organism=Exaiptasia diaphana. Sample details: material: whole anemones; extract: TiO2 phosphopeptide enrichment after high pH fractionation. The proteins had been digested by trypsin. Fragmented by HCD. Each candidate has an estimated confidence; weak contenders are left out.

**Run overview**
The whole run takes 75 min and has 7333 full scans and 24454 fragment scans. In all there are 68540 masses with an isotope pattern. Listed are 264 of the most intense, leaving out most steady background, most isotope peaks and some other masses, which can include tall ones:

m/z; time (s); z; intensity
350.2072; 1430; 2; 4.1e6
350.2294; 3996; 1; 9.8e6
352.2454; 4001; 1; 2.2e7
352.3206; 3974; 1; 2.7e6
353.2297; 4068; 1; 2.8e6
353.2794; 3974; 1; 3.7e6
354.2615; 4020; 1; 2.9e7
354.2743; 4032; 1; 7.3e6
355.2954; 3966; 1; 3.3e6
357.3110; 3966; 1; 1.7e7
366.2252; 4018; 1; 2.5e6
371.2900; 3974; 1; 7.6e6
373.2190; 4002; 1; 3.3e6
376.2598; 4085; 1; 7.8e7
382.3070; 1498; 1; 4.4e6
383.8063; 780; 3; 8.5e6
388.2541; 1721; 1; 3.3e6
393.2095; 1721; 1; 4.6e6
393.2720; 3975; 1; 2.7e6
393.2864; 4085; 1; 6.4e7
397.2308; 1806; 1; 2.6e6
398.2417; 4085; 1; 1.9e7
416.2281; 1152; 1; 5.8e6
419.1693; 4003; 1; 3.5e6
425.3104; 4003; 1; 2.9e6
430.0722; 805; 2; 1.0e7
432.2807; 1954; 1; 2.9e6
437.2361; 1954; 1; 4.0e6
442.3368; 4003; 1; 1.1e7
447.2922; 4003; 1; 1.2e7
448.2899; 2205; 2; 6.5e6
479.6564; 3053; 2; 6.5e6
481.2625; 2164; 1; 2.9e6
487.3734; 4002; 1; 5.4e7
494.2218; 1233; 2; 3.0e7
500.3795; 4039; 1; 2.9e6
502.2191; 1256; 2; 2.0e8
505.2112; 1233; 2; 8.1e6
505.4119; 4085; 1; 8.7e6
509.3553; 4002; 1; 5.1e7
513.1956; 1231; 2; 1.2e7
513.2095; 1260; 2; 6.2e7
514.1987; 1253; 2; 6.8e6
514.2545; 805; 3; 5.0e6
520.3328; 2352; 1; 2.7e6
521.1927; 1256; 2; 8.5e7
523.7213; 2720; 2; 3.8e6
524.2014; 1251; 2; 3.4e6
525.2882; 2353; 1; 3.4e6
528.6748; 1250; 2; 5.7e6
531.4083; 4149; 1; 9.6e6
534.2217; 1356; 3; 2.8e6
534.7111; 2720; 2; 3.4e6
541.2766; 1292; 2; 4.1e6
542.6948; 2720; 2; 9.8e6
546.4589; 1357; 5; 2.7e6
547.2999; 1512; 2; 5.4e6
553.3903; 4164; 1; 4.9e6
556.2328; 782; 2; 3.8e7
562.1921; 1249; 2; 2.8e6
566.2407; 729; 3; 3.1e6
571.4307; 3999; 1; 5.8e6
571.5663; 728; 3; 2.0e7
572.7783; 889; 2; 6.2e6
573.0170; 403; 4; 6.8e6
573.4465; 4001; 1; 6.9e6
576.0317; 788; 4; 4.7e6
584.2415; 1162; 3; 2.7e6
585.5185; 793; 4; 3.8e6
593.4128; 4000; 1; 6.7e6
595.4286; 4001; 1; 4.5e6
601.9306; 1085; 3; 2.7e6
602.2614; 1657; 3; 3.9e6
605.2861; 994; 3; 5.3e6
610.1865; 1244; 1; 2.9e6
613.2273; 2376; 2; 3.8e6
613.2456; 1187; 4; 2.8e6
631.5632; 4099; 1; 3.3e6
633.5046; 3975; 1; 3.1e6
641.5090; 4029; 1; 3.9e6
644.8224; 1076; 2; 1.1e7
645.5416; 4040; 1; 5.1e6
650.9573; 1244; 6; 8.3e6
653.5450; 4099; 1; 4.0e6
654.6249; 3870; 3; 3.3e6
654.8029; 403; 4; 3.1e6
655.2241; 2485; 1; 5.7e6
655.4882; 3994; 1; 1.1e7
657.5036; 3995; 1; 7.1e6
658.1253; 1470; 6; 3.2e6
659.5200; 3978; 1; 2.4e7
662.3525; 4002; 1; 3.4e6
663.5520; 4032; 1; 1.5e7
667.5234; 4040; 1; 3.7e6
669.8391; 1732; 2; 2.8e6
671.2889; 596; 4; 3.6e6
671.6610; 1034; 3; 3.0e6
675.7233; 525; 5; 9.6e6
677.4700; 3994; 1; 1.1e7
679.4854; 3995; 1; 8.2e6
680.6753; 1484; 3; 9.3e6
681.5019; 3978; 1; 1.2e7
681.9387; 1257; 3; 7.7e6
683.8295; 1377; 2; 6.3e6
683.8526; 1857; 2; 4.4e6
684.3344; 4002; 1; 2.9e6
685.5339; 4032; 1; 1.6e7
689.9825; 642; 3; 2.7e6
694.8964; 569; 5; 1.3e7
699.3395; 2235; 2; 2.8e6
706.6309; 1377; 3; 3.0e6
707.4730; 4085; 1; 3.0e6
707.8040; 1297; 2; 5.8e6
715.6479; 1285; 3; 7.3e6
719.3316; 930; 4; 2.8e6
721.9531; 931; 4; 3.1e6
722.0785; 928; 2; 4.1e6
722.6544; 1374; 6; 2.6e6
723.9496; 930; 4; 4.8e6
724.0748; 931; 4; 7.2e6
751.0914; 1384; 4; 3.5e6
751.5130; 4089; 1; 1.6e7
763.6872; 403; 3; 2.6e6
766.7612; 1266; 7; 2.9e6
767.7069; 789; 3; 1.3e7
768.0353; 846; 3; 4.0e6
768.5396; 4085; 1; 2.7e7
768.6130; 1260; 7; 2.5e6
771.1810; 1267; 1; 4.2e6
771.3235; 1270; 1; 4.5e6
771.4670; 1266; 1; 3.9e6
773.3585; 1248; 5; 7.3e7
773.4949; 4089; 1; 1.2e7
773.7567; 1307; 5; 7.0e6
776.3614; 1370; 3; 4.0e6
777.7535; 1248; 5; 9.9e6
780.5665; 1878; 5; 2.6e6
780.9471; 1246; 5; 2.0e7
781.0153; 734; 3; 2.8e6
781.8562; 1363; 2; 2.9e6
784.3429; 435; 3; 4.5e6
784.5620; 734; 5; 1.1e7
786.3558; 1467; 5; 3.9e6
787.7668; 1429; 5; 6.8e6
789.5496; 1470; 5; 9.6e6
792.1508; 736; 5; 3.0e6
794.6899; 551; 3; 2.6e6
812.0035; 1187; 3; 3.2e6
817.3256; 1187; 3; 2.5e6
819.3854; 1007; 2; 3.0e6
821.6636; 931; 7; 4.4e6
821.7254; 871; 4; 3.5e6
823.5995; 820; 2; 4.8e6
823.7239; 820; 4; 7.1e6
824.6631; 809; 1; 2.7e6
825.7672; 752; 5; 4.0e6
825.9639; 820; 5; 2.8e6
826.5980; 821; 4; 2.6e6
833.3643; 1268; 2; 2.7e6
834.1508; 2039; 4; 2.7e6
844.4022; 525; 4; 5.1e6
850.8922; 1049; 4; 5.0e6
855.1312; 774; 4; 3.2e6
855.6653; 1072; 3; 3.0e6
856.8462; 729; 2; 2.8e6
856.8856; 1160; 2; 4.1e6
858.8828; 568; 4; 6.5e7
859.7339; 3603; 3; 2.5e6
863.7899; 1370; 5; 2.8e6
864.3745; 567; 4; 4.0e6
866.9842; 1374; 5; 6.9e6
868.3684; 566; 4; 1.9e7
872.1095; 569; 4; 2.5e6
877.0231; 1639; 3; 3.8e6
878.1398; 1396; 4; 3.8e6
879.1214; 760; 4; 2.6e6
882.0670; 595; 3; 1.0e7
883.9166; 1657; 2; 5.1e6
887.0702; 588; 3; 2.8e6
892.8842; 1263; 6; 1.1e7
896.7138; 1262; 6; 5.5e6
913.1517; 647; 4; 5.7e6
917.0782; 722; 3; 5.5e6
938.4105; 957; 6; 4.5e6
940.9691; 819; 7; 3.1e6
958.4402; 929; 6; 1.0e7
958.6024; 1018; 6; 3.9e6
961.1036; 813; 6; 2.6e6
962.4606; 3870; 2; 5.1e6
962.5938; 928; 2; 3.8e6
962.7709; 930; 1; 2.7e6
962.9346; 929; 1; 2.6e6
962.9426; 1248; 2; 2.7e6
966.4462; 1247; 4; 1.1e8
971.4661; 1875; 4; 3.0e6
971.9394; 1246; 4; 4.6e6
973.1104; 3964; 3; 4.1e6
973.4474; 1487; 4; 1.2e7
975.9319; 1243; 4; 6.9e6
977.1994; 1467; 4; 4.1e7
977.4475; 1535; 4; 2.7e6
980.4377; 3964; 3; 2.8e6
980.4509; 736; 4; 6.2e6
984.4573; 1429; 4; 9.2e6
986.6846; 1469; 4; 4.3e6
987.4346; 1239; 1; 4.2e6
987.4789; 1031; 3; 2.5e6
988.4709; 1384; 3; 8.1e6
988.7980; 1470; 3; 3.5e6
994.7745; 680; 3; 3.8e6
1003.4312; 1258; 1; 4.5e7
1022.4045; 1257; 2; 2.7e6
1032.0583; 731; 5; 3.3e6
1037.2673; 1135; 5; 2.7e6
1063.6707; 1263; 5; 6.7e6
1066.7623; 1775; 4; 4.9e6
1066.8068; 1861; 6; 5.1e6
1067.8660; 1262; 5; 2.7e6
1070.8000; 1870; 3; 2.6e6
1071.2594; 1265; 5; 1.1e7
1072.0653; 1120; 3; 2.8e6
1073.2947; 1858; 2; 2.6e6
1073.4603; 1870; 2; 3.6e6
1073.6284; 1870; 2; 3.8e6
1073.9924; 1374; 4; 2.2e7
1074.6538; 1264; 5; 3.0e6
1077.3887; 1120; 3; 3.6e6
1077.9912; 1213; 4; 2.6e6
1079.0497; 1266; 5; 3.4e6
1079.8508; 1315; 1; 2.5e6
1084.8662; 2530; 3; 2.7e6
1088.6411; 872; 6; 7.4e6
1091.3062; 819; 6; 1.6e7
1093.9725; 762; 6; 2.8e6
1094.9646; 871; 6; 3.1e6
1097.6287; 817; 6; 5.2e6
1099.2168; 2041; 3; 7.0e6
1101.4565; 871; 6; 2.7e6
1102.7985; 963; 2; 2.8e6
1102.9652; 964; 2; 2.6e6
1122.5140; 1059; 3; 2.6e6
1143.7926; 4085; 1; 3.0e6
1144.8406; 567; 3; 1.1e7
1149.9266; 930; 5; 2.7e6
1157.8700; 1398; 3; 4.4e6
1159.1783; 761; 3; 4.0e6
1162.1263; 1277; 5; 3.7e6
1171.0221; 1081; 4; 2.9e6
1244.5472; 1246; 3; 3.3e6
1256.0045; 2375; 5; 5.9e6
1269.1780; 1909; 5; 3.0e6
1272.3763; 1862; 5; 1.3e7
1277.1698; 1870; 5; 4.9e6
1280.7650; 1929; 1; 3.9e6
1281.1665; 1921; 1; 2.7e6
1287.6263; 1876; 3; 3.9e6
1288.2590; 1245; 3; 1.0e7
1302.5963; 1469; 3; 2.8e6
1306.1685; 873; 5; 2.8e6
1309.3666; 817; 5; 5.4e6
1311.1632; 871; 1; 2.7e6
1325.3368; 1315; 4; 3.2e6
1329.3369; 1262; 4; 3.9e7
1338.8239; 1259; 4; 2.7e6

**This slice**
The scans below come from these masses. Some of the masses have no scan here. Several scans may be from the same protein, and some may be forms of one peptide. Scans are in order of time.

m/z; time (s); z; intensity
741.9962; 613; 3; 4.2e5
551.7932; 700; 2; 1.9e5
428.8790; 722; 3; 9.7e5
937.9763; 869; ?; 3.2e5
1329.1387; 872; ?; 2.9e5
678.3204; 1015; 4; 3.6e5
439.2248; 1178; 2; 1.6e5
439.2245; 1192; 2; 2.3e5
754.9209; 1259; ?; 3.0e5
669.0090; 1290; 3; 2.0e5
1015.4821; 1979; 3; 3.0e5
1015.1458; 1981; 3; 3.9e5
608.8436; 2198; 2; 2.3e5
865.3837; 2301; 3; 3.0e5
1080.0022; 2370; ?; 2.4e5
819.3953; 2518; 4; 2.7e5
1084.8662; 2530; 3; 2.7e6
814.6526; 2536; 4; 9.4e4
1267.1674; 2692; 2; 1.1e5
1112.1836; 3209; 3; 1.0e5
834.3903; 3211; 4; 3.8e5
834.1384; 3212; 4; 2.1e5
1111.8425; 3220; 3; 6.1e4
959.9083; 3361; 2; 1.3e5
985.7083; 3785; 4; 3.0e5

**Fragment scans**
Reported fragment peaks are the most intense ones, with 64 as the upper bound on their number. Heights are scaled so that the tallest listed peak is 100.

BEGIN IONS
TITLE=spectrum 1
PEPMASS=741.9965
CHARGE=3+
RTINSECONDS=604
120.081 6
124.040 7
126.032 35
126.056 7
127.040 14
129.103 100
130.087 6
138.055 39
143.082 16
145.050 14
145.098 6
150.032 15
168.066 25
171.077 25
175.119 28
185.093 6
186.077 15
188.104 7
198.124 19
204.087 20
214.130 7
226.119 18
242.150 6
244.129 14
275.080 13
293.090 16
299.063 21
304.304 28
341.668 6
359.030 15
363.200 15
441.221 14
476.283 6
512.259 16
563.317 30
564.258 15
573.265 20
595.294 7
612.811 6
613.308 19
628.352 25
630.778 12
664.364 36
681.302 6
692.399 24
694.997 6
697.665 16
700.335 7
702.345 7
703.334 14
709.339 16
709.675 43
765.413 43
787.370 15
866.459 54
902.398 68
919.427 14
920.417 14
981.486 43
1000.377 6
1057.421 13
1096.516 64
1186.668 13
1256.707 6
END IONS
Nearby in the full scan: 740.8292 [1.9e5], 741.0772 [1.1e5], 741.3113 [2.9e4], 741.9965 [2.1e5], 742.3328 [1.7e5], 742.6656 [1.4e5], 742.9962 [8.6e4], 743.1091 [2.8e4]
Peptide call: GRTGS(ph)ATSSDKDDTTTSISTR
Confidence: leaning, 70%
Other contenders: GRT(ph)GSATSSDKDDTTTSISTR (doubtful, 10%); GRTGSATS(ph)SDKDDTTTSISTR (doubtful, 5%)
The doubt is over which residue is modified.
Peak identities (first sequence): 175.12 -> y1; 363.20 -> y3; 476.28 -> y4; 563.32 -> y5; 664.36 -> y6; 765.41 -> y7; 866.46 -> y8; 981.49 -> y9; 1096.52 -> y10; 612.81 -> y11^2+; 214.13 -> b2; 1000.38 -> b10; 441.22 -> b5-H3PO4; 512.26 -> b6-H3PO4; 613.31 -> b7-H3PO4; 700.34 -> b8-H3PO4; 787.37 -> b9-H3PO4; 902.40 -> b10-H3PO4; 573.27 -> b12-H3PO4^2+; 630.78 -> b13-H3PO4^2+; 681.30 -> b14-H3PO4^2+; 709.34 -> parent-H3PO4^3+; 244.13 -> DK internal

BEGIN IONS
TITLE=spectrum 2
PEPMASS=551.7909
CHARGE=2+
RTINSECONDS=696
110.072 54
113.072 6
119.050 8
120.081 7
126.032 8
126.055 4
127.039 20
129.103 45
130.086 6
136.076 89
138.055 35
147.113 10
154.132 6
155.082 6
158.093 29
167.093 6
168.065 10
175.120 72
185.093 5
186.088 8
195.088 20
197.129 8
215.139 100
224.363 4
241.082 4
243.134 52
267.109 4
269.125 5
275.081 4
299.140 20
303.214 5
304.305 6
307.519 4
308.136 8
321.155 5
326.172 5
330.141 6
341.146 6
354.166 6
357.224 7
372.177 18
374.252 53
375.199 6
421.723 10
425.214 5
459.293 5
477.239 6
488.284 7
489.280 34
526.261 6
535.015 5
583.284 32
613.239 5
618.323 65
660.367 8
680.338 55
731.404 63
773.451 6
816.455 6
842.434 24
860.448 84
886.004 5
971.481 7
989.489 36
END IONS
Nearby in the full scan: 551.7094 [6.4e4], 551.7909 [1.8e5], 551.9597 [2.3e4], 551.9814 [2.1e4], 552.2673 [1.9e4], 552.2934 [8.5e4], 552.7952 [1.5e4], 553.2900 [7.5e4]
Peptide call: LEELEDAKR
Confidence: confident, 99%
Peak identities: 175.12 -> y1; 303.21 -> y2; 374.25 -> y3; 489.28 -> y4; 618.32 -> y5; 731.40 -> y6; 860.45 -> y7; 989.49 -> y8; 243.13 -> b2; 372.18 -> b3; 158.09 -> y1-NH3; 357.22 -> y3-NH3; 842.43 -> y7-H2O; 421.72 -> y7-H2O^2+; 971.48 -> y8-H2O; 354.17 -> b3-H2O; 215.14 -> a2

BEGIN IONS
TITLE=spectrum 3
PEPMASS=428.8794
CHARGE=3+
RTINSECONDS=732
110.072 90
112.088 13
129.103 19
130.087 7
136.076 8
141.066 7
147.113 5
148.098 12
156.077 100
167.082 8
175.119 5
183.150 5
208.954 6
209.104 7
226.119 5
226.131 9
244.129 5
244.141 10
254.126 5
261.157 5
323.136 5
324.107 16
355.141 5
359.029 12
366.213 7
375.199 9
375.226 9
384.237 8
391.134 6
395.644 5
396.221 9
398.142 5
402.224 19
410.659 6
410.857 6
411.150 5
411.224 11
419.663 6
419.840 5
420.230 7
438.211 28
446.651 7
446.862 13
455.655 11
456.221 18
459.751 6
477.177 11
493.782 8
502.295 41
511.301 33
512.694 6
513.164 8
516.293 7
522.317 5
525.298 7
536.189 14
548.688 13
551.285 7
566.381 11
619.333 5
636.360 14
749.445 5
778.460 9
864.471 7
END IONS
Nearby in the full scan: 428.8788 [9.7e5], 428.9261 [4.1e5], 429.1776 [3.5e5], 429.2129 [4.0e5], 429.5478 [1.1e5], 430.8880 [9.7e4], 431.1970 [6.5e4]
Peptide call: RS(ph)PDLNRPIH
Confidence: confident, 99%
Peak identities: 156.08 -> y1; 366.21 -> y3; 522.32 -> y4; 636.36 -> y5; 749.45 -> y6; 375.23 -> y6^2+; 864.47 -> y7; 324.11 -> b2; 536.19 -> b4; 619.33 -> y5-NH3; 226.13 -> b2-H3PO4; 438.21 -> b4-H3PO4; 411.22 -> b7-H3PO4^2+; 459.75 -> b8-H3PO4^2+; 516.29 -> b9-H3PO4^2+; 396.22 -> parent-H3PO4^3+; 384.24 -> LNR internal; 110.07 -> imm. H; 112.09 -> imm. R-NH3

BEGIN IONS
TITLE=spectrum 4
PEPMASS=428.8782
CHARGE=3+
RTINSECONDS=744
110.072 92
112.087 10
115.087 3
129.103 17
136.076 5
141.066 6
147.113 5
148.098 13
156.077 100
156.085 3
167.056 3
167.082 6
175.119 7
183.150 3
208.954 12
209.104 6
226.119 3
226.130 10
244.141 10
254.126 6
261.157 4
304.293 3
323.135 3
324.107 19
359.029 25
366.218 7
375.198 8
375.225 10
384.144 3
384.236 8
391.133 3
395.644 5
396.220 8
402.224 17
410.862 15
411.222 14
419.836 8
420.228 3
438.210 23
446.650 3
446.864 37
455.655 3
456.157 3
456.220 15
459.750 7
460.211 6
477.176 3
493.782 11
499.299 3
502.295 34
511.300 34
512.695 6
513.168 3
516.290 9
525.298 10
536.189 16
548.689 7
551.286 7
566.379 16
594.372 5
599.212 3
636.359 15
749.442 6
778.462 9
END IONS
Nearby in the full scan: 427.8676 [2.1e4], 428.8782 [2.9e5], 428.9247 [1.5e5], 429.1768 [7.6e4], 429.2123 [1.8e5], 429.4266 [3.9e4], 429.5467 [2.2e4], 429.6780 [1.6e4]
The same precursor as scan 3 and at about the same time. The peaks in common include scan 3's b2, b4, y1, y3, y5, y6 and y6^2+.
Peptide call: RS(ph)PDLNRPIH
Confidence: confident, 99%
Peak identities: 156.08 -> y1; 366.22 -> y3; 636.36 -> y5; 749.44 -> y6; 375.23 -> y6^2+; 324.11 -> b2; 536.19 -> b4; 460.21 -> b7^2+; 226.13 -> b2-H3PO4; 438.21 -> b4-H3PO4; 411.22 -> b7-H3PO4^2+; 459.75 -> b8-H3PO4^2+; 516.29 -> b9-H3PO4^2+; 396.22 -> parent-H3PO4^3+; 384.24 -> LNR internal; 110.07 -> imm. H; 112.09 -> imm. R-NH3

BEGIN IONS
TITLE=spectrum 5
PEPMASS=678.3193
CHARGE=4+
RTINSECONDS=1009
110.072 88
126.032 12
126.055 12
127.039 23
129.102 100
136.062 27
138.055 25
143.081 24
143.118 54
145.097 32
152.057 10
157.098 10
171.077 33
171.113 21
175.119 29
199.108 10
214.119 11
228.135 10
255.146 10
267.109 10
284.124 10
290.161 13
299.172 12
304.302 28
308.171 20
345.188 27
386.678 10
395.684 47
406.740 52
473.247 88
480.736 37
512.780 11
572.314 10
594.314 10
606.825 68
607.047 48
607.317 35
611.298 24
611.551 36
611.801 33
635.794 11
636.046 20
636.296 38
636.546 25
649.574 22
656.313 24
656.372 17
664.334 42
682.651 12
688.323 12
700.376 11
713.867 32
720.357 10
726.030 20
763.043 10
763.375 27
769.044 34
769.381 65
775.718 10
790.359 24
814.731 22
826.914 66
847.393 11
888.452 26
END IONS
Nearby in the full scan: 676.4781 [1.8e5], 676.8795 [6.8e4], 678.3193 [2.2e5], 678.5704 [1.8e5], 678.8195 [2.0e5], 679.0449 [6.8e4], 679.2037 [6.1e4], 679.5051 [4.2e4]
Peptide call: AVHENRPSS(ph)PEVDTSPDRPTSVPR
Confidence: leaning, 70%
Other contenders: AVHENRPS(ph)SPEVDTSPDRPTSVPR (doubtful, 15%)
The doubt is over which residue is modified.
Peak identities (first sequence): 175.12 -> y1; 656.37 -> y6; 406.74 -> y7^2+; 512.78 -> y9^2+; 606.83 -> y11^2+; 664.33 -> y12^2+; 713.87 -> y13^2+; 826.91 -> y15^2+; 847.39 -> y22^3+; 635.79 -> y22^4+; 171.11 -> b2; 308.17 -> b3; 255.15 -> y2-NH3; 769.38 -> y14-H2O^2+; 290.16 -> b3-H2O; 480.74 -> b9-H3PO4^2+; 143.12 -> a2; 110.07 -> imm. H; 636.05 -> y22^4+ M+1; 636.30 -> y22^4+ M+2; 636.55 -> y22^4+ M+3

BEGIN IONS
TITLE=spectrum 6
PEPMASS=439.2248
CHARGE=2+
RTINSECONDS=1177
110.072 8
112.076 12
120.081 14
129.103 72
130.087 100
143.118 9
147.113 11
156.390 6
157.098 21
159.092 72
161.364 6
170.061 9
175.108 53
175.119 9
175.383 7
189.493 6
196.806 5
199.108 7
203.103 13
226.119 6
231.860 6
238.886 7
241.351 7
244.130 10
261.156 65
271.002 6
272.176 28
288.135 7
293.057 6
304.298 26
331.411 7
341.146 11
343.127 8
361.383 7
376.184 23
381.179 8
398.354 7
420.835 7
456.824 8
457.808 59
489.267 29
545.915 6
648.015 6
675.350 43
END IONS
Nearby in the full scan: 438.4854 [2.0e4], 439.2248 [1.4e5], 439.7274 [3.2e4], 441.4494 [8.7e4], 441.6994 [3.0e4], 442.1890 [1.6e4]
Peptide call: TTWLDNK
Confidence: fairly confident, 85%
Peak identities: 147.11 -> y1; 261.16 -> y2; 376.18 -> y3; 489.27 -> y4; 675.35 -> y5; 203.10 -> b2; 129.10 -> y1-H2O; 130.09 -> y1-NH3; 244.13 -> y2-NH3; 175.11 -> a2; 288.14 -> TW internal; 159.09 -> imm. W

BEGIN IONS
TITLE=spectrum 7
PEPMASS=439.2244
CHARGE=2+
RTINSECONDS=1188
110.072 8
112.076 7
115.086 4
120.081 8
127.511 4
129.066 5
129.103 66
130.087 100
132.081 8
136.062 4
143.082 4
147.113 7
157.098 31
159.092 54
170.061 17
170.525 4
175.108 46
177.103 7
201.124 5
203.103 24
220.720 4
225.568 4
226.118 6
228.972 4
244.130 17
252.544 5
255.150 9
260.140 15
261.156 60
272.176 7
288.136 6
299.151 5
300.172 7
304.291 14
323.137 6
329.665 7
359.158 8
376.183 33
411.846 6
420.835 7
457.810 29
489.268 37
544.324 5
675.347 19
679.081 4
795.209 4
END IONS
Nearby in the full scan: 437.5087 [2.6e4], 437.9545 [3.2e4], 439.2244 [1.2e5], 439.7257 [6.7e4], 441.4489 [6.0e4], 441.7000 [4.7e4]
Same precursor as scan 6 and at about the same time. Shared peaks include that scan's b2, y1, y2, y3, y4 and y5.
Peptide call: TTWLDNK
Confidence: fairly confident, 90%
Peak identities: 147.11 -> y1; 261.16 -> y2; 376.18 -> y3; 489.27 -> y4; 675.35 -> y5; 203.10 -> b2; 129.10 -> y1-H2O; 130.09 -> y1-NH3; 244.13 -> y2-NH3; 359.16 -> y3-NH3; 329.67 -> y5-NH3^2+; 175.11 -> a2; 260.14 -> TW-CO internal; 272.18 -> WL-CO internal; 288.14 -> TW internal; 300.17 -> WL internal; 159.09 -> imm. W

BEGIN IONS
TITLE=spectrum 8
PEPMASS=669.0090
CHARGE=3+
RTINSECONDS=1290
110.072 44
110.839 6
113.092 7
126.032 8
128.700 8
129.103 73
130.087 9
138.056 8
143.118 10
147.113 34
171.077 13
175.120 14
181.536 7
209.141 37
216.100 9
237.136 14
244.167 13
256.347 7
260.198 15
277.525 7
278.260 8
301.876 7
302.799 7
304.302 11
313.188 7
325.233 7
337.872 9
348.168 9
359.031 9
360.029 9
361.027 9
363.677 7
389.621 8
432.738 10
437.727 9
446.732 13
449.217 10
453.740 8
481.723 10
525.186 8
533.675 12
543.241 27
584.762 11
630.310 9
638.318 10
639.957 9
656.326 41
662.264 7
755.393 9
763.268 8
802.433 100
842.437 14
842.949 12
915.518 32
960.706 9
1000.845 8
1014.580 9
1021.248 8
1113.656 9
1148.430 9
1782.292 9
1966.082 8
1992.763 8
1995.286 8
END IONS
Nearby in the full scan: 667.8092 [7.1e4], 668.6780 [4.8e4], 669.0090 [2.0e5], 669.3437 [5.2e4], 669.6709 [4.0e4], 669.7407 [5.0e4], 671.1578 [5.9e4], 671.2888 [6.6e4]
Peptide call: HVET(ph)SEKVVLPSKDDIK with an M+1 precursor
Confidence: tentative, 50%
Other contenders: HVETS(ph)EKVVLPSKDDIK with an M+1 precursor (tentative, 50%)
The doubt is over which residue is modified.
Peak identities (first sequence): 147.11 -> y1; 260.20 -> y2; 802.43 -> y7; 915.52 -> y8; 1014.58 -> y9; 1113.66 -> y10; 237.14 -> b2; 763.27 -> b6; 129.10 -> y1-H2O; 130.09 -> y1-NH3; 348.17 -> b3-H2O; 449.22 -> b4-H3PO4; 446.73 -> b8-H3PO4^2+; 209.14 -> a2; 313.19 -> PSK internal; 543.24 -> PSKDD internal; 656.33 -> PSKDDI internal; 110.07 -> imm. H

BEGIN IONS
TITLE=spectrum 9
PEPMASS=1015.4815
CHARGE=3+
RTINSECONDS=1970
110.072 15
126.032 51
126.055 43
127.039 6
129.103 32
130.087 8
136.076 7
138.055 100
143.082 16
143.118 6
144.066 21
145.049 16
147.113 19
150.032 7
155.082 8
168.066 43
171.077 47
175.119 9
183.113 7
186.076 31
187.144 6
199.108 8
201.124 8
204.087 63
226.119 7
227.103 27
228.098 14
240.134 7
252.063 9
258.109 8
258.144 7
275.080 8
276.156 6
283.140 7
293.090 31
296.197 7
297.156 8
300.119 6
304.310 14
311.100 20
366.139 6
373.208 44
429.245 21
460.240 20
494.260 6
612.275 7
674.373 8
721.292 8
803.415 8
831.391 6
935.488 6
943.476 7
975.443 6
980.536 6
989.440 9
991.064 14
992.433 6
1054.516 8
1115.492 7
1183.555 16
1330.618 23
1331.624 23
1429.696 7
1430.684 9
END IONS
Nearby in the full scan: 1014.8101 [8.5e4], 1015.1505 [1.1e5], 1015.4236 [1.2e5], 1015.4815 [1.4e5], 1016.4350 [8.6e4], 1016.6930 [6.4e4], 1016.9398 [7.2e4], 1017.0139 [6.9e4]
Peptide call: VTLDT(ph)PDKKPTS(ph)AVVFENHETLSPEK with an M+2 precursor
Confidence: tentative, 45%
Other contenders: VTLDT(ph)PDKKPT(ph)SAVVFENHETLSPEK with an M+2 precursor (doubtful, 30%); VTLDTPDKKPT(ph)S(ph)AVVFENHETLSPEK with an M+2 precursor (doubtful, 10%)
The doubt is over which residue is modified.
Peak identities (first sequence): 147.11 -> y1; 276.16 -> y2; 373.21 -> y3; 460.24 -> y4; 674.37 -> y6; 803.42 -> y7; 1054.52 -> y9; 1183.56 -> y10; 1330.62 -> y11; 1429.70 -> y12; 201.12 -> b2; 129.10 -> y1-H2O; 130.09 -> y1-NH3; 258.14 -> y2-H2O; 183.11 -> b2-H2O; 296.20 -> b3-H2O; 980.54 -> b9-H3PO4; 110.07 -> imm. H; 1331.62 -> y11 M+1

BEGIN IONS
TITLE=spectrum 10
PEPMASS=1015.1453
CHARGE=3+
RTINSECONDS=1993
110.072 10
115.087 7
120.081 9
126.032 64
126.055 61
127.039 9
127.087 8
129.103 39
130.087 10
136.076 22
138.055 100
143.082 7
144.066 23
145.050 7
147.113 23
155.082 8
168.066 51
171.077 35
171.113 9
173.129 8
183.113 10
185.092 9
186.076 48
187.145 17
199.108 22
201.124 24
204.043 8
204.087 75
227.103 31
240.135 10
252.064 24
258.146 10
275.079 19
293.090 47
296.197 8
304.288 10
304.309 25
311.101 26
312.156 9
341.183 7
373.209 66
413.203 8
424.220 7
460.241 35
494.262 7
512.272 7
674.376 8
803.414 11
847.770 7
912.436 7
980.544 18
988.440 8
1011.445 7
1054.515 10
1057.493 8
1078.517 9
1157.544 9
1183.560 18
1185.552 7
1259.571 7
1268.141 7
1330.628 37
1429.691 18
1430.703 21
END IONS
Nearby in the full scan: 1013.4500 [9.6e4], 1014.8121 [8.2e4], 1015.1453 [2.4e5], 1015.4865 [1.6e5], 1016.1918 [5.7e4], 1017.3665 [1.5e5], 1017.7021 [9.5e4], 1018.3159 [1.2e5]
Peptide call: VTLDT(ph)PDKKPTS(ph)AVVFENHETLSPEK with an M+1 precursor
Confidence: tentative, 50%
Other contenders: VTLDT(ph)PDKKPT(ph)SAVVFENHETLSPEK with an M+1 precursor (doubtful, 35%)
The doubt is over which residue is modified.
Peak identities (first sequence): 147.11 -> y1; 373.21 -> y3; 460.24 -> y4; 674.38 -> y6; 803.41 -> y7; 1054.52 -> y9; 1183.56 -> y10; 1330.63 -> y11; 1429.69 -> y12; 201.12 -> b2; 1078.52 -> b9; 129.10 -> y1-H2O; 130.09 -> y1-NH3; 258.15 -> y2-H2O; 183.11 -> b2-H2O; 296.20 -> b3-H2O; 512.27 -> b5-H3PO4; 980.54 -> b9-H3PO4; 173.13 -> a2; 341.18 -> PDK internal; 110.07 -> imm. H; 120.08 -> imm. F; 1430.70 -> y12 M+1

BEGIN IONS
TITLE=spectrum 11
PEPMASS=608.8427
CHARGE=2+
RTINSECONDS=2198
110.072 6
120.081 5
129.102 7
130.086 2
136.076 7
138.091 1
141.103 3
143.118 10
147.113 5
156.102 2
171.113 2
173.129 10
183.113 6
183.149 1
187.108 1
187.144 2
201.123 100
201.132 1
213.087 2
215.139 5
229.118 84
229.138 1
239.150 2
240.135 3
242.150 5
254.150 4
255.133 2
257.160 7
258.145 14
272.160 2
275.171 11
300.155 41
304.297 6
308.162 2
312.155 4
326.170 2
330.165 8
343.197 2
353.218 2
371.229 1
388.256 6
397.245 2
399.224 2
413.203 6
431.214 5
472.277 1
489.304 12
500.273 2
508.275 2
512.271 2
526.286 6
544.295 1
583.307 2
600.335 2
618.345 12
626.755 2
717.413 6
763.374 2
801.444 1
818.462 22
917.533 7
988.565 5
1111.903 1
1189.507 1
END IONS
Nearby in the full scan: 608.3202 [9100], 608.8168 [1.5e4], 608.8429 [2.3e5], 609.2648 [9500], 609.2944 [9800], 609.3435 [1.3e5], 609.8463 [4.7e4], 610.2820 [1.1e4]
Peptide call: DLAVTVETLQK
Confidence: confident, 99%
Peak identities: 147.11 -> y1; 275.17 -> y2; 388.26 -> y3; 489.30 -> y4; 618.35 -> y5; 717.41 -> y6; 818.46 -> y7; 917.53 -> y8; 988.57 -> y9; 229.12 -> b2; 300.16 -> b3; 399.22 -> b4; 500.27 -> b5; 129.10 -> y1-H2O; 130.09 -> y1-NH3; 257.16 -> y2-H2O; 258.15 -> y2-NH3; 371.23 -> y3-NH3; 472.28 -> y4-NH3; 201.12 -> a2; 272.16 -> a3; 600.34 -> parent-NH3^2+; 143.12 -> AV-CO internal; 171.11 -> AV internal; 187.14 -> TL-CO internal; 215.14 -> TL internal; 242.15 -> LQ internal; 312.16 -> TVE-H2O internal; 330.17 -> TVE internal; 343.20 -> TLQ internal; 431.21 -> TVET internal

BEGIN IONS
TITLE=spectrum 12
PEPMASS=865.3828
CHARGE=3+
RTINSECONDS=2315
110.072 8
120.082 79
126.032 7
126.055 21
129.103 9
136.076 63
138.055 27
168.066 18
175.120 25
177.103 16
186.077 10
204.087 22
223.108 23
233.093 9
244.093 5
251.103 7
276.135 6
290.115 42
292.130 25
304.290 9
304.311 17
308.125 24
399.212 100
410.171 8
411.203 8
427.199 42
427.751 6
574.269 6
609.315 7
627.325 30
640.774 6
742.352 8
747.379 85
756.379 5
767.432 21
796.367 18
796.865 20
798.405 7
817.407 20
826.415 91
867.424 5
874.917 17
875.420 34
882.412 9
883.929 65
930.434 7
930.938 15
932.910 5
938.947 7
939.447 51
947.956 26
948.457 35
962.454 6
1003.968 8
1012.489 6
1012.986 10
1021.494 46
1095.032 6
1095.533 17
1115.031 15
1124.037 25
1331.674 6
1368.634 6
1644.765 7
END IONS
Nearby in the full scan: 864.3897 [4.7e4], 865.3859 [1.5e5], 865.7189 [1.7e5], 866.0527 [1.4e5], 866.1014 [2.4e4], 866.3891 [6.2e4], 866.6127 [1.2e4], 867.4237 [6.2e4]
Peptide call: YSGFFQDGTPLTGSRAS(ph)DLDHSR
Confidence: leaning, 80%
Other contenders: YSGFFQDGTPLTGS(ph)RASDLDHSR (doubtful, 15%)
The doubt is over which residue is modified.
Peak identities (first sequence): 175.12 -> y1; 399.21 -> y3; 627.33 -> y5; 742.35 -> y6; 640.77 -> y11^2+; 796.37 -> y14^2+; 932.91 -> y17^2+; 251.10 -> b2; 308.13 -> b3; 609.32 -> y5-H2O; 882.41 -> y8-H3PO4; 747.38 -> y14-H3PO4^2+; 826.42 -> y16-H3PO4^2+; 883.93 -> y17-H3PO4^2+; 947.96 -> y18-H3PO4^2+; 1021.49 -> y19-H3PO4^2+; 1095.03 -> y20-H3PO4^2+; 233.09 -> b2-H2O; 290.12 -> b3-H2O; 223.11 -> a2; 244.09 -> QD internal; 276.14 -> FQ internal; 292.13 -> SGF internal; 110.07 -> imm. H; 120.08 -> imm. F; 136.08 -> imm. Y; 796.87 -> y14^2+ M+1; 948.46 -> y18-H3PO4^2+ M+1

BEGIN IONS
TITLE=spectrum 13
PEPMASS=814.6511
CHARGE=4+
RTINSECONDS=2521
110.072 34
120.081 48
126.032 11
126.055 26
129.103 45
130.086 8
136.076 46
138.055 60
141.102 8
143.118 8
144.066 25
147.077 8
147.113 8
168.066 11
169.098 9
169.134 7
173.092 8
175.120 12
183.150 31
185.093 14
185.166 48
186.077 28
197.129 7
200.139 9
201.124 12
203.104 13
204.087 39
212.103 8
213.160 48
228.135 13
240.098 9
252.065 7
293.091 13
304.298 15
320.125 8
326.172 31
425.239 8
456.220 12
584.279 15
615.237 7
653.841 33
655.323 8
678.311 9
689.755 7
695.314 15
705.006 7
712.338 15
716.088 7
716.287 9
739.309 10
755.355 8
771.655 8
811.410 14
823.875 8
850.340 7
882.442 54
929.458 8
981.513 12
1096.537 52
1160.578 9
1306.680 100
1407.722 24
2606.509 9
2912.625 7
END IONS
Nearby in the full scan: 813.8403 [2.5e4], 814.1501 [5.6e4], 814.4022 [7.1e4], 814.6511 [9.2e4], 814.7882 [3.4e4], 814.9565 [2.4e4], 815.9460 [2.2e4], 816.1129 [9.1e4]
Peptide call: VLLNNDGNQQVTTEDGFTPIDVAVQQGHDK with an M+3 precursor
Confidence: tentative, 45%
Other contenders: VLLN(deam)NDGNQQVTTEDGFTPIDVAVQQGHDK with an M+2 precursor (doubtful, 15%); VLLNNDGN(deam)QQVTTEDGFTPIDVAVQQGHDK with an M+2 precursor (doubtful, 10%); VLLNN(deam)DGNQQVTTEDGFTPIDVAVQQGHDK with an M+2 precursor (doubtful, 10%)
The 1 Da shift has two readings: isotope or deamidation.
Peak identities (first sequence): 147.11 -> y1; 456.22 -> y4; 584.28 -> y5; 712.34 -> y6; 811.41 -> y7; 882.44 -> y8; 981.51 -> y9; 1306.68 -> y12; 653.84 -> y12^2+; 1407.72 -> y13; 213.16 -> b2; 1096.54 -> b10; 129.10 -> y1-H2O; 130.09 -> y1-NH3; 695.31 -> y6-NH3; 185.17 -> a2; 185.09 -> TT-H2O internal; 200.14 -> LN-CO internal; 201.12 -> VT internal; 203.10 -> TT internal; 228.14 -> LN internal; 320.13 -> DGF internal; 326.17 -> PID internal; 425.24 -> PIDV internal; 110.07 -> imm. H; 120.08 -> imm. F

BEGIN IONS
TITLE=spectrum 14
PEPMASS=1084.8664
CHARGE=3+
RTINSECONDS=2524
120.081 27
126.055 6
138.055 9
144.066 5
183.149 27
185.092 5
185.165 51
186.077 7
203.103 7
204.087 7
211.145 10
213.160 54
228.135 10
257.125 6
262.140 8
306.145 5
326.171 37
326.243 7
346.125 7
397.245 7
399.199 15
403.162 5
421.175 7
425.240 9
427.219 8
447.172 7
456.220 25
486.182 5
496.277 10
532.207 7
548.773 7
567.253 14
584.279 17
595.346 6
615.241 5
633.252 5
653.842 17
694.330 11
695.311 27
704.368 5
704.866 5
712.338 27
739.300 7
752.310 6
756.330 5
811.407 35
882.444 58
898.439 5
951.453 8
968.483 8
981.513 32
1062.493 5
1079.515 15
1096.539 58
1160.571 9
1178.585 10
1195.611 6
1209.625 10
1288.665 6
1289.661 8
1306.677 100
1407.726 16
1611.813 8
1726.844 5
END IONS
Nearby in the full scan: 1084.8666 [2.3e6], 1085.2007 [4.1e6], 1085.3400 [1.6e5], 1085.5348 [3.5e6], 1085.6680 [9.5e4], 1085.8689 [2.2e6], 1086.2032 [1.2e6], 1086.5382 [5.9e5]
Peptide call: VLLNNDGNQQVTTEDGFTPIDVAVQQGHDK
Confidence: confident, 99%
Peak identities: 262.14 -> y2; 399.20 -> y3; 456.22 -> y4; 584.28 -> y5; 712.34 -> y6; 811.41 -> y7; 882.44 -> y8; 981.51 -> y9; 548.77 -> y10^2+; 1209.63 -> y11; 1306.68 -> y12; 653.84 -> y12^2+; 1407.73 -> y13; 704.37 -> y13^2+; 1611.81 -> y15; 1726.84 -> y16; 213.16 -> b2; 326.24 -> b3; 968.48 -> b9; 1096.54 -> b10; 1195.61 -> b11; 567.25 -> y5-NH3; 694.33 -> y6-H2O; 695.31 -> y6-NH3; 1288.67 -> y12-H2O; 1289.66 -> y12-NH3; 951.45 -> b9-NH3; 1079.52 -> b10-NH3; 1178.59 -> b11-NH3; 185.17 -> a2; 183.15 -> PI-CO internal; 185.09 -> TT-H2O internal; 203.10 -> TT internal; 211.15 -> PI internal; 228.14 -> LN internal; 257.13 -> QQ internal; 306.15 -> GFT internal; 326.17 -> PID internal; 346.13 -> TED internal; 421.18 -> DGFT internal; 425.24 -> PIDV internal; 427.22 -> TPID internal; 447.17 -> TTED internal; 496.28 -> PIDVA internal; 595.35 -> PIDVAV internal; 120.08 -> imm. F; 704.87 -> y13^2+ M+1

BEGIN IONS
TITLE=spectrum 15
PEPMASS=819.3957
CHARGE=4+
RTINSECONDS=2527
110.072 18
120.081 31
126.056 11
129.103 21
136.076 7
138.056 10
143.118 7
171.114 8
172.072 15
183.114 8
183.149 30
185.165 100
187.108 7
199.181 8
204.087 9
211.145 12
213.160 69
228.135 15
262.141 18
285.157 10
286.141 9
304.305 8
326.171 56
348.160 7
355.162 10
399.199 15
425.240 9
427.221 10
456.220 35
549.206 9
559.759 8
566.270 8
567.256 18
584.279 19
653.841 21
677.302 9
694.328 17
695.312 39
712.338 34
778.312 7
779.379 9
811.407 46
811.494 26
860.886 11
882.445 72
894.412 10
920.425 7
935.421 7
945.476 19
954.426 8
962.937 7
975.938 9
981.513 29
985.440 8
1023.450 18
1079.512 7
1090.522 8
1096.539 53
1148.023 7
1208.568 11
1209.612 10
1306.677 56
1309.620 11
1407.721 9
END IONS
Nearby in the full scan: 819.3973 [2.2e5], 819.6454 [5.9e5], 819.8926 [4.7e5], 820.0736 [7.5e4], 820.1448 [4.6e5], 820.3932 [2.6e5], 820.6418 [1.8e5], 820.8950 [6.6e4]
Peptide call: VLLNNDGNQQVTTEDGFTPIDVAVQQGHDK plus a sodium ion in place of a proton (+21.982 Da), site not determined
Confidence: tentative, 40%
Peak identities: 262.14 -> y2; 399.20 -> y3; 456.22 -> y4; 584.28 -> y5; 712.34 -> y6; 811.41 -> y7; 882.45 -> y8; 981.51 -> y9; 1096.54 -> y10; 1209.61 -> y11; 1306.68 -> y12; 653.84 -> y12^2+; 1407.72 -> y13; 213.16 -> b2; 129.10 -> y1-H2O; 566.27 -> y5-H2O; 567.26 -> y5-NH3; 694.33 -> y6-H2O; 695.31 -> y6-NH3; 348.16 -> y6-NH3^2+; 1079.51 -> y10-NH3; 185.17 -> a2; 143.12 -> VA-CO internal; 171.11 -> VA internal; 172.07 -> GN internal; 183.15 -> PI-CO internal; 211.15 -> PI internal; 228.14 -> LN internal; 286.14 -> DVA internal; 326.17 -> PID internal; 425.24 -> PIDV internal; 427.22 -> TPID internal; 110.07 -> imm. H; 120.08 -> imm. F

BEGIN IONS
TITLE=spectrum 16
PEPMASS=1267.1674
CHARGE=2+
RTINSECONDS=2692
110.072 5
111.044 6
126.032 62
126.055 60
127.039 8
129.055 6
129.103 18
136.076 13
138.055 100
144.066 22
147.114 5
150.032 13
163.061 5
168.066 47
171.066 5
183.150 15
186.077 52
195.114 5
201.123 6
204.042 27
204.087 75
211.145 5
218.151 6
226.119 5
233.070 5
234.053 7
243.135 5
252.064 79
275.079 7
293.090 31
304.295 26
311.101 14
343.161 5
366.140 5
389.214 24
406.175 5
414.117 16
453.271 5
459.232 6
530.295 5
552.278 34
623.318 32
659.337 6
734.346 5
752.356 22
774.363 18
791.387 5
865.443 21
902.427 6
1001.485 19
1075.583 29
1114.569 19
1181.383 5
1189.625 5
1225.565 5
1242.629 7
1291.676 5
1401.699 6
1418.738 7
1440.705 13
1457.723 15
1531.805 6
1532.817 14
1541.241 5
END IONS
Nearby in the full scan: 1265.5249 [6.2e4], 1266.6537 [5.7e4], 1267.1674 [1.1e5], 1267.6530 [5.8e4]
Peptide call: KSGGSLEDQVIQTNPILEAYGNAK with an M+1 precursor
Confidence: fairly confident, 90%
Peak identities: 147.11 -> y1; 218.15 -> y2; 389.21 -> y4; 552.28 -> y5; 623.32 -> y6; 752.36 -> y7; 865.44 -> y8; 1075.58 -> y10; 1189.63 -> y11; 1418.74 -> y13; 1531.81 -> y14; 530.30 -> b6; 659.34 -> b7; 774.36 -> b8; 902.43 -> b9; 1001.49 -> b10; 1114.57 -> b11; 1242.63 -> b12; 1457.72 -> b14; 129.10 -> y1-H2O; 201.12 -> y2-NH3; 734.35 -> y7-H2O; 1401.70 -> y13-NH3; 1440.71 -> b14-NH3; 343.16 -> DQV internal; 406.18 -> AYGN internal; 453.27 -> PILE internal; 136.08 -> imm. Y; 1532.82 -> y14 M+1

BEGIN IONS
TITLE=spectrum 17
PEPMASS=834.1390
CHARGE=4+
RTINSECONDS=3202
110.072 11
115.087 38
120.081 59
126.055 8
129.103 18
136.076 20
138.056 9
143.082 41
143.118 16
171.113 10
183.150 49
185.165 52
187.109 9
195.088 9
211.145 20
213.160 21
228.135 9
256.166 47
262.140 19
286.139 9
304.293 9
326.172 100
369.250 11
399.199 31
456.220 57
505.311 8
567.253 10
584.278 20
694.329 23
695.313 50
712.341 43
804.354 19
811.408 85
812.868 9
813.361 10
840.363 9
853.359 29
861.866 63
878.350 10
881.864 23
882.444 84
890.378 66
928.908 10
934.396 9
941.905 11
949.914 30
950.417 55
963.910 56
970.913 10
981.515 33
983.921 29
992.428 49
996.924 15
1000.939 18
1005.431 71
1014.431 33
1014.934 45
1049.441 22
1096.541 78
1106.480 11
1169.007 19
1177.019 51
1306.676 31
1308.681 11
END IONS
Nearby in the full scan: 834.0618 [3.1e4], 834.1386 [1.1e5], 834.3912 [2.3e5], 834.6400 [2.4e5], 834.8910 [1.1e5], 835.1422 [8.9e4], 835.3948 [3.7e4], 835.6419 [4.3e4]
Peptide call: VLLNNDGN(deam)QQVT(ph)TEDGFTPIDVAVQQGHDK
Confidence: doubtful, 20%
Other contenders: VLLNN(deam)DGNQQVT(ph)TEDGFTPIDVAVQQGHDK (doubtful, 20%); VLLN(deam)NDGNQQVT(ph)TEDGFTPIDVAVQQGHDK (doubtful, 20%); VLLNNDGNQQVTTEDGFT(ph)PIDVAVQQGHDK with an M+1 precursor (doubtful, 5%)
Peak identities (first sequence): 262.14 -> y2; 399.20 -> y3; 456.22 -> y4; 584.28 -> y5; 712.34 -> y6; 811.41 -> y7; 882.44 -> y8; 981.52 -> y9; 1096.54 -> y10; 1306.68 -> y12; 213.16 -> b2; 129.10 -> y1-H2O; 567.25 -> y5-NH3; 694.33 -> y6-H2O; 695.31 -> y6-NH3; 185.17 -> a2; 286.14 -> DVA internal; 326.17 -> PID internal; 110.07 -> imm. H; 120.08 -> imm. F

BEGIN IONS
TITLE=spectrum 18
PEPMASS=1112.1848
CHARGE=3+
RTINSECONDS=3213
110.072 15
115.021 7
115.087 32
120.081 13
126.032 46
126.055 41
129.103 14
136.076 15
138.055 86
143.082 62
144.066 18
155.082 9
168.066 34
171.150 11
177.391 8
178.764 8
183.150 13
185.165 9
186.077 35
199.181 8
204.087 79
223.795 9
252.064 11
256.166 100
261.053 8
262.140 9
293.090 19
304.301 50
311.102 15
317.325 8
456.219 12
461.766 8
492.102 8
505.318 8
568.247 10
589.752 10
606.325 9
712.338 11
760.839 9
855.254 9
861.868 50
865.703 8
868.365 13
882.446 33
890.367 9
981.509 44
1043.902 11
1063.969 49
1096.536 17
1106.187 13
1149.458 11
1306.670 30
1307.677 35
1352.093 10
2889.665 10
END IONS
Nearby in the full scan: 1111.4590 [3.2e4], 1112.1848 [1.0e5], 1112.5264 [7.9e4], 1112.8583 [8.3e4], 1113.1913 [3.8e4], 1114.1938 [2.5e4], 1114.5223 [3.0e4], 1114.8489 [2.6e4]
Peptide call: VLLNNDGNQQVTTEDGFT(ph)PIDVAVQQGHDK with an M+2 precursor
Confidence: doubtful, 30%
Other contenders: VLLNN(deam)DGNQQVT(ph)TEDGFTPIDVAVQQGHDK with an M+1 precursor (doubtful, 5%); VLLNNDGN(deam)QQVT(ph)TEDGFTPIDVAVQQGHDK with an M+1 precursor (doubtful, 5%)
Peak identities (first sequence): 262.14 -> y2; 456.22 -> y4; 712.34 -> y6; 882.45 -> y8; 981.51 -> y9; 1306.67 -> y12; 1096.54 -> b10; 129.10 -> y1-H2O; 185.17 -> a2; 110.07 -> imm. H; 120.08 -> imm. F; 1307.68 -> y12 M+1

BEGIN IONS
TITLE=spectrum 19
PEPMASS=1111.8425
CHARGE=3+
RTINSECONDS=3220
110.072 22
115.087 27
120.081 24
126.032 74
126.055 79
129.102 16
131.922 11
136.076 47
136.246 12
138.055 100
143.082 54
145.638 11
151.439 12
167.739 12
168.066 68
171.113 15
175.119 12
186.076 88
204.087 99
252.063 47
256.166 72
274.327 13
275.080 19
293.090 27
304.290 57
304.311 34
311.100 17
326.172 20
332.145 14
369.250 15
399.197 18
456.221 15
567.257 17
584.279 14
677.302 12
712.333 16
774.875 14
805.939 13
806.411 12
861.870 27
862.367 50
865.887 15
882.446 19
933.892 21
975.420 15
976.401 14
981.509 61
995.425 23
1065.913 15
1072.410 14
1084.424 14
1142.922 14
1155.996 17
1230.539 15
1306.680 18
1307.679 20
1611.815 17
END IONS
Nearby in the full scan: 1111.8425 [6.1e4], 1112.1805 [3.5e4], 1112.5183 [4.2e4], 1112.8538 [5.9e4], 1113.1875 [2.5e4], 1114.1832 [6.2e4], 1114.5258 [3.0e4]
Peptide call: VLLNN(deam)DGNQQVT(ph)TEDGFTPIDVAVQQGHDK
Confidence: doubtful, 25%
Other contenders: VLLNNDGN(deam)QQVT(ph)TEDGFTPIDVAVQQGHDK (doubtful, 20%); VLLN(deam)NDGNQQVT(ph)TEDGFTPIDVAVQQGHDK (doubtful, 20%); VLLNNDGNQ(deam)QVT(ph)TEDGFTPIDVAVQQGHDK (doubtful, 5%)
Peak identities (first sequence): 399.20 -> y3; 456.22 -> y4; 584.28 -> y5; 712.33 -> y6; 882.45 -> y8; 981.51 -> y9; 1306.68 -> y12; 1611.82 -> y15; 806.41 -> y15^2+; 129.10 -> y1-H2O; 567.26 -> y5-NH3; 110.07 -> imm. H; 120.08 -> imm. F; 1307.68 -> y12 M+1

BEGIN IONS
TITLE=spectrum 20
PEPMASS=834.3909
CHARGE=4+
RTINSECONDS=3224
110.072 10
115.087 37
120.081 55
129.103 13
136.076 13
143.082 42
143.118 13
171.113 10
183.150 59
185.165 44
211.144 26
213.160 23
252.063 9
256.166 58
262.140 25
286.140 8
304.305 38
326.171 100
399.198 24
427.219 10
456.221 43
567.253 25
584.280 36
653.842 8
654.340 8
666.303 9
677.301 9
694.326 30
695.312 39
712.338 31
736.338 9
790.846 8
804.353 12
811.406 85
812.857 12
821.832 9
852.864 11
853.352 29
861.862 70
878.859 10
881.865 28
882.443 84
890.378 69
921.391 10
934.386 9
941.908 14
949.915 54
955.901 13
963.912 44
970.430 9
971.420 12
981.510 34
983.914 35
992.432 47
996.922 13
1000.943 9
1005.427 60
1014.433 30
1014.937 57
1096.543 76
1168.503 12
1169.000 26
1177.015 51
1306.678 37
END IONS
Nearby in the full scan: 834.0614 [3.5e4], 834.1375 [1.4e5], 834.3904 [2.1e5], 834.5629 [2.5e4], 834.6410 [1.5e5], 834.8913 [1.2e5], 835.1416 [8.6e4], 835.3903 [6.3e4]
Peptide call: VLLNNDGN(deam)QQVT(ph)TEDGFTPIDVAVQQGHDK with an M+1 precursor
Confidence: doubtful, 20%
Other contenders: VLLNN(deam)DGNQQVT(ph)TEDGFTPIDVAVQQGHDK with an M+1 precursor (doubtful, 20%); VLLN(deam)NDGNQQVT(ph)TEDGFTPIDVAVQQGHDK with an M+1 precursor (doubtful, 15%); VLLNNDGNQQVTTEDGFT(ph)PIDVAVQQGHDK with an M+2 precursor (doubtful, 10%)
Peak identities (first sequence): 262.14 -> y2; 399.20 -> y3; 456.22 -> y4; 584.28 -> y5; 712.34 -> y6; 811.41 -> y7; 882.44 -> y8; 981.51 -> y9; 1096.54 -> y10; 1306.68 -> y12; 653.84 -> y12^2+; 213.16 -> b2; 129.10 -> y1-H2O; 567.25 -> y5-NH3; 694.33 -> y6-H2O; 695.31 -> y6-NH3; 185.17 -> a2; 286.14 -> DVA internal; 326.17 -> PID internal; 427.22 -> TPID internal; 110.07 -> imm. H; 120.08 -> imm. F; 654.34 -> y12^2+ M+1

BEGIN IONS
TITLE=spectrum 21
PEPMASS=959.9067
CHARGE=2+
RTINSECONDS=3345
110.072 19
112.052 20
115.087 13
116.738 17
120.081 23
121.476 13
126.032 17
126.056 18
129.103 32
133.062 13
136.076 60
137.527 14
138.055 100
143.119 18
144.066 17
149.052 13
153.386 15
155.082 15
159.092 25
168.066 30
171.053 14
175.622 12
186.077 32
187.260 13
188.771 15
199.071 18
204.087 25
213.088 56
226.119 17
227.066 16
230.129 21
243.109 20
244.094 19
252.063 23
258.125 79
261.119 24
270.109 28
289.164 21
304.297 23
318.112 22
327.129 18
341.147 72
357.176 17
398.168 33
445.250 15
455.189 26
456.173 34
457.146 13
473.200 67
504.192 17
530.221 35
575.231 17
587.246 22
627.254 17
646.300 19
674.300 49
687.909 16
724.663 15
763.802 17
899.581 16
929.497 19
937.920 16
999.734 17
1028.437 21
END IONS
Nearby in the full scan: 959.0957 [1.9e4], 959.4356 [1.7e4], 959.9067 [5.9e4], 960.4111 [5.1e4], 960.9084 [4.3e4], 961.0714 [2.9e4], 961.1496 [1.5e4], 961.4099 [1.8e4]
Peptide call: AWMDAVLGGNDMAGGPDQN
Confidence: confident, 99%
Peak identities: 133.06 -> y1; 261.12 -> y2; 473.20 -> y4; 530.22 -> y5; 587.25 -> y6; 258.13 -> b2; 504.19 -> b4; 575.23 -> b5; 674.30 -> b6; 243.11 -> y2-H2O; 244.09 -> y2-NH3; 455.19 -> y4-H2O; 456.17 -> y4-NH3; 230.13 -> a2; 646.30 -> a6; 270.11 -> GPD internal; 318.11 -> MDA internal; 327.13 -> GGPD internal; 341.15 -> PDQ internal; 398.17 -> GPDQ internal; 159.09 -> imm. W

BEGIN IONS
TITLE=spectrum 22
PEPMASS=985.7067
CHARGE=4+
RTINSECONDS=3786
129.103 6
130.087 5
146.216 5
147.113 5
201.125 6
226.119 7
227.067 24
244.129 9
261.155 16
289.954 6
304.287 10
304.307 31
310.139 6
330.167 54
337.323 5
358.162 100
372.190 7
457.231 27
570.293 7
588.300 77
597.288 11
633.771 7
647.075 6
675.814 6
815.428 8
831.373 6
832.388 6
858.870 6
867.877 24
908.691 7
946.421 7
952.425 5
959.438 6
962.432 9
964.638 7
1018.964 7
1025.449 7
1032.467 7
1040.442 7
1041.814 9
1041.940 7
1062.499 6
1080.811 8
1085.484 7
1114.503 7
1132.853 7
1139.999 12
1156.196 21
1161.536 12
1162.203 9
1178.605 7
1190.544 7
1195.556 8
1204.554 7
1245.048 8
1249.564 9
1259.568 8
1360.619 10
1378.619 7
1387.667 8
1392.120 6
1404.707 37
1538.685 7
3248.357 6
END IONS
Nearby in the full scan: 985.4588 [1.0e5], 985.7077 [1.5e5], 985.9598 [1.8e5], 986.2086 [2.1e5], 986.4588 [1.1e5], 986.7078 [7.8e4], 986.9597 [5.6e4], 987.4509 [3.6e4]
Peptide call: no peptide assigned

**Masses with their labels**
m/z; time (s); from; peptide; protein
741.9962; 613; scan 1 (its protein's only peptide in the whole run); GRTGS(ph)ATSSDKDDTTTSISTR (site uncertain); Protein phosphatase 1 regulatory subunit 12B (A0A913Y3Q6) (rests on one peptide)
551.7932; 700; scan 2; LEELEDAKR; Myosin heavy chain (A0A913XA98)
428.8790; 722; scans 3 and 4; RS(ph)PDLNRPIH; Dystrophin (A0A913YBN7)
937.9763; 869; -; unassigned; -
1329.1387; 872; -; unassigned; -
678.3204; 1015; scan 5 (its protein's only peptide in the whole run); AVHENRPSS(ph)PEVDTSPDRPTSVPR (site uncertain); Auxilin (A0A913YYP7) (rests on one peptide)
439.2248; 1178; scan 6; TTWLDNK; Peptidyl-prolyl cis-trans isomerase (A0A913Y1W6)
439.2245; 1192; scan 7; TTWLDNK; Peptidyl-prolyl cis-trans isomerase (A0A913Y1W6)
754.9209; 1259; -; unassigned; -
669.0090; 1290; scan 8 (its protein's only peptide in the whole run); HVET(ph)SEKVVLPSKDDIK with an M+1 precursor (site uncertain); Thypedin (A0A913YEG0) (rests on one peptide)
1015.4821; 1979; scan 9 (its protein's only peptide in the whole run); VTLDT(ph)PDKKPTS(ph)AVVFENHETLSPEK with an M+2 precursor (site uncertain); EF-hand domain-containing protein (A0A913XU51) (rests on one peptide)
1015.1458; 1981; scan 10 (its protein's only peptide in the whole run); VTLDT(ph)PDKKPTS(ph)AVVFENHETLSPEK with an M+1 precursor (site uncertain); EF-hand domain-containing protein (A0A913XU51) (rests on one peptide)
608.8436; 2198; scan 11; DLAVTVETLQK; Myosin heavy chain (A0A913XA98)
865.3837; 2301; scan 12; YSGFFQDGTPLTGSRAS(ph)DLDHSR (site uncertain); Ankyrin (A0A913WWW2)
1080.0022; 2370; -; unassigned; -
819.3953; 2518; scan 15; VLLNNDGNQQVTTEDGFTPIDVAVQQGHDK plus a sodium ion in place of a proton (+21.982 Da), site not determined (only a guess); Ankyrin (A0A913WWW2), if the peptide is right
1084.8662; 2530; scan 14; VLLNNDGNQQVTTEDGFTPIDVAVQQGHDK; Ankyrin (A0A913WWW2)
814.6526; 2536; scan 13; VLLNNDGNQQVTTEDGFTPIDVAVQQGHDK with an M+3 precursor (uncertain); Ankyrin (A0A913WWW2)
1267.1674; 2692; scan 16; KSGGSLEDQVIQTNPILEAYGNAK with an M+1 precursor; Myosin heavy chain (A0A913XA98)
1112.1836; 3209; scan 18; VLLNNDGNQQVTTEDGFT(ph)PIDVAVQQGHDK with an M+2 precursor (only a guess); Ankyrin (A0A913WWW2), if the peptide is right
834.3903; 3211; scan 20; VLLNNDGN(deam)QQVT(ph)TEDGFTPIDVAVQQGHDK with an M+1 precursor (only a guess); Ankyrin (A0A913WWW2), if the peptide is right
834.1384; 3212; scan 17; VLLNNDGN(deam)QQVT(ph)TEDGFTPIDVAVQQGHDK (only a guess); Ankyrin (A0A913WWW2), if the peptide is right
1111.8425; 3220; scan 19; VLLNN(deam)DGNQQVT(ph)TEDGFTPIDVAVQQGHDK (only a guess); Ankyrin (A0A913WWW2), if the peptide is right
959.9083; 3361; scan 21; AWMDAVLGGNDMAGGPDQN; Transgelin (A0A913WXJ1)
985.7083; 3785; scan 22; unassigned; -

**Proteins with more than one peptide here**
- Scans 2, 11 and 16: 3 peptides of Myosin heavy chain (A0A913XA98). These scans cover residues 203-226, 1216-1226 and 1369-1377 of its 1944 residues.
- Scans 12, 13 and 14: 2 peptides of Ankyrin (A0A913WWW2). These scans cover residues 127-156 and 878-900 of its 1657 residues. Scans 15, 17, 18, 19 and 20 may belong here too.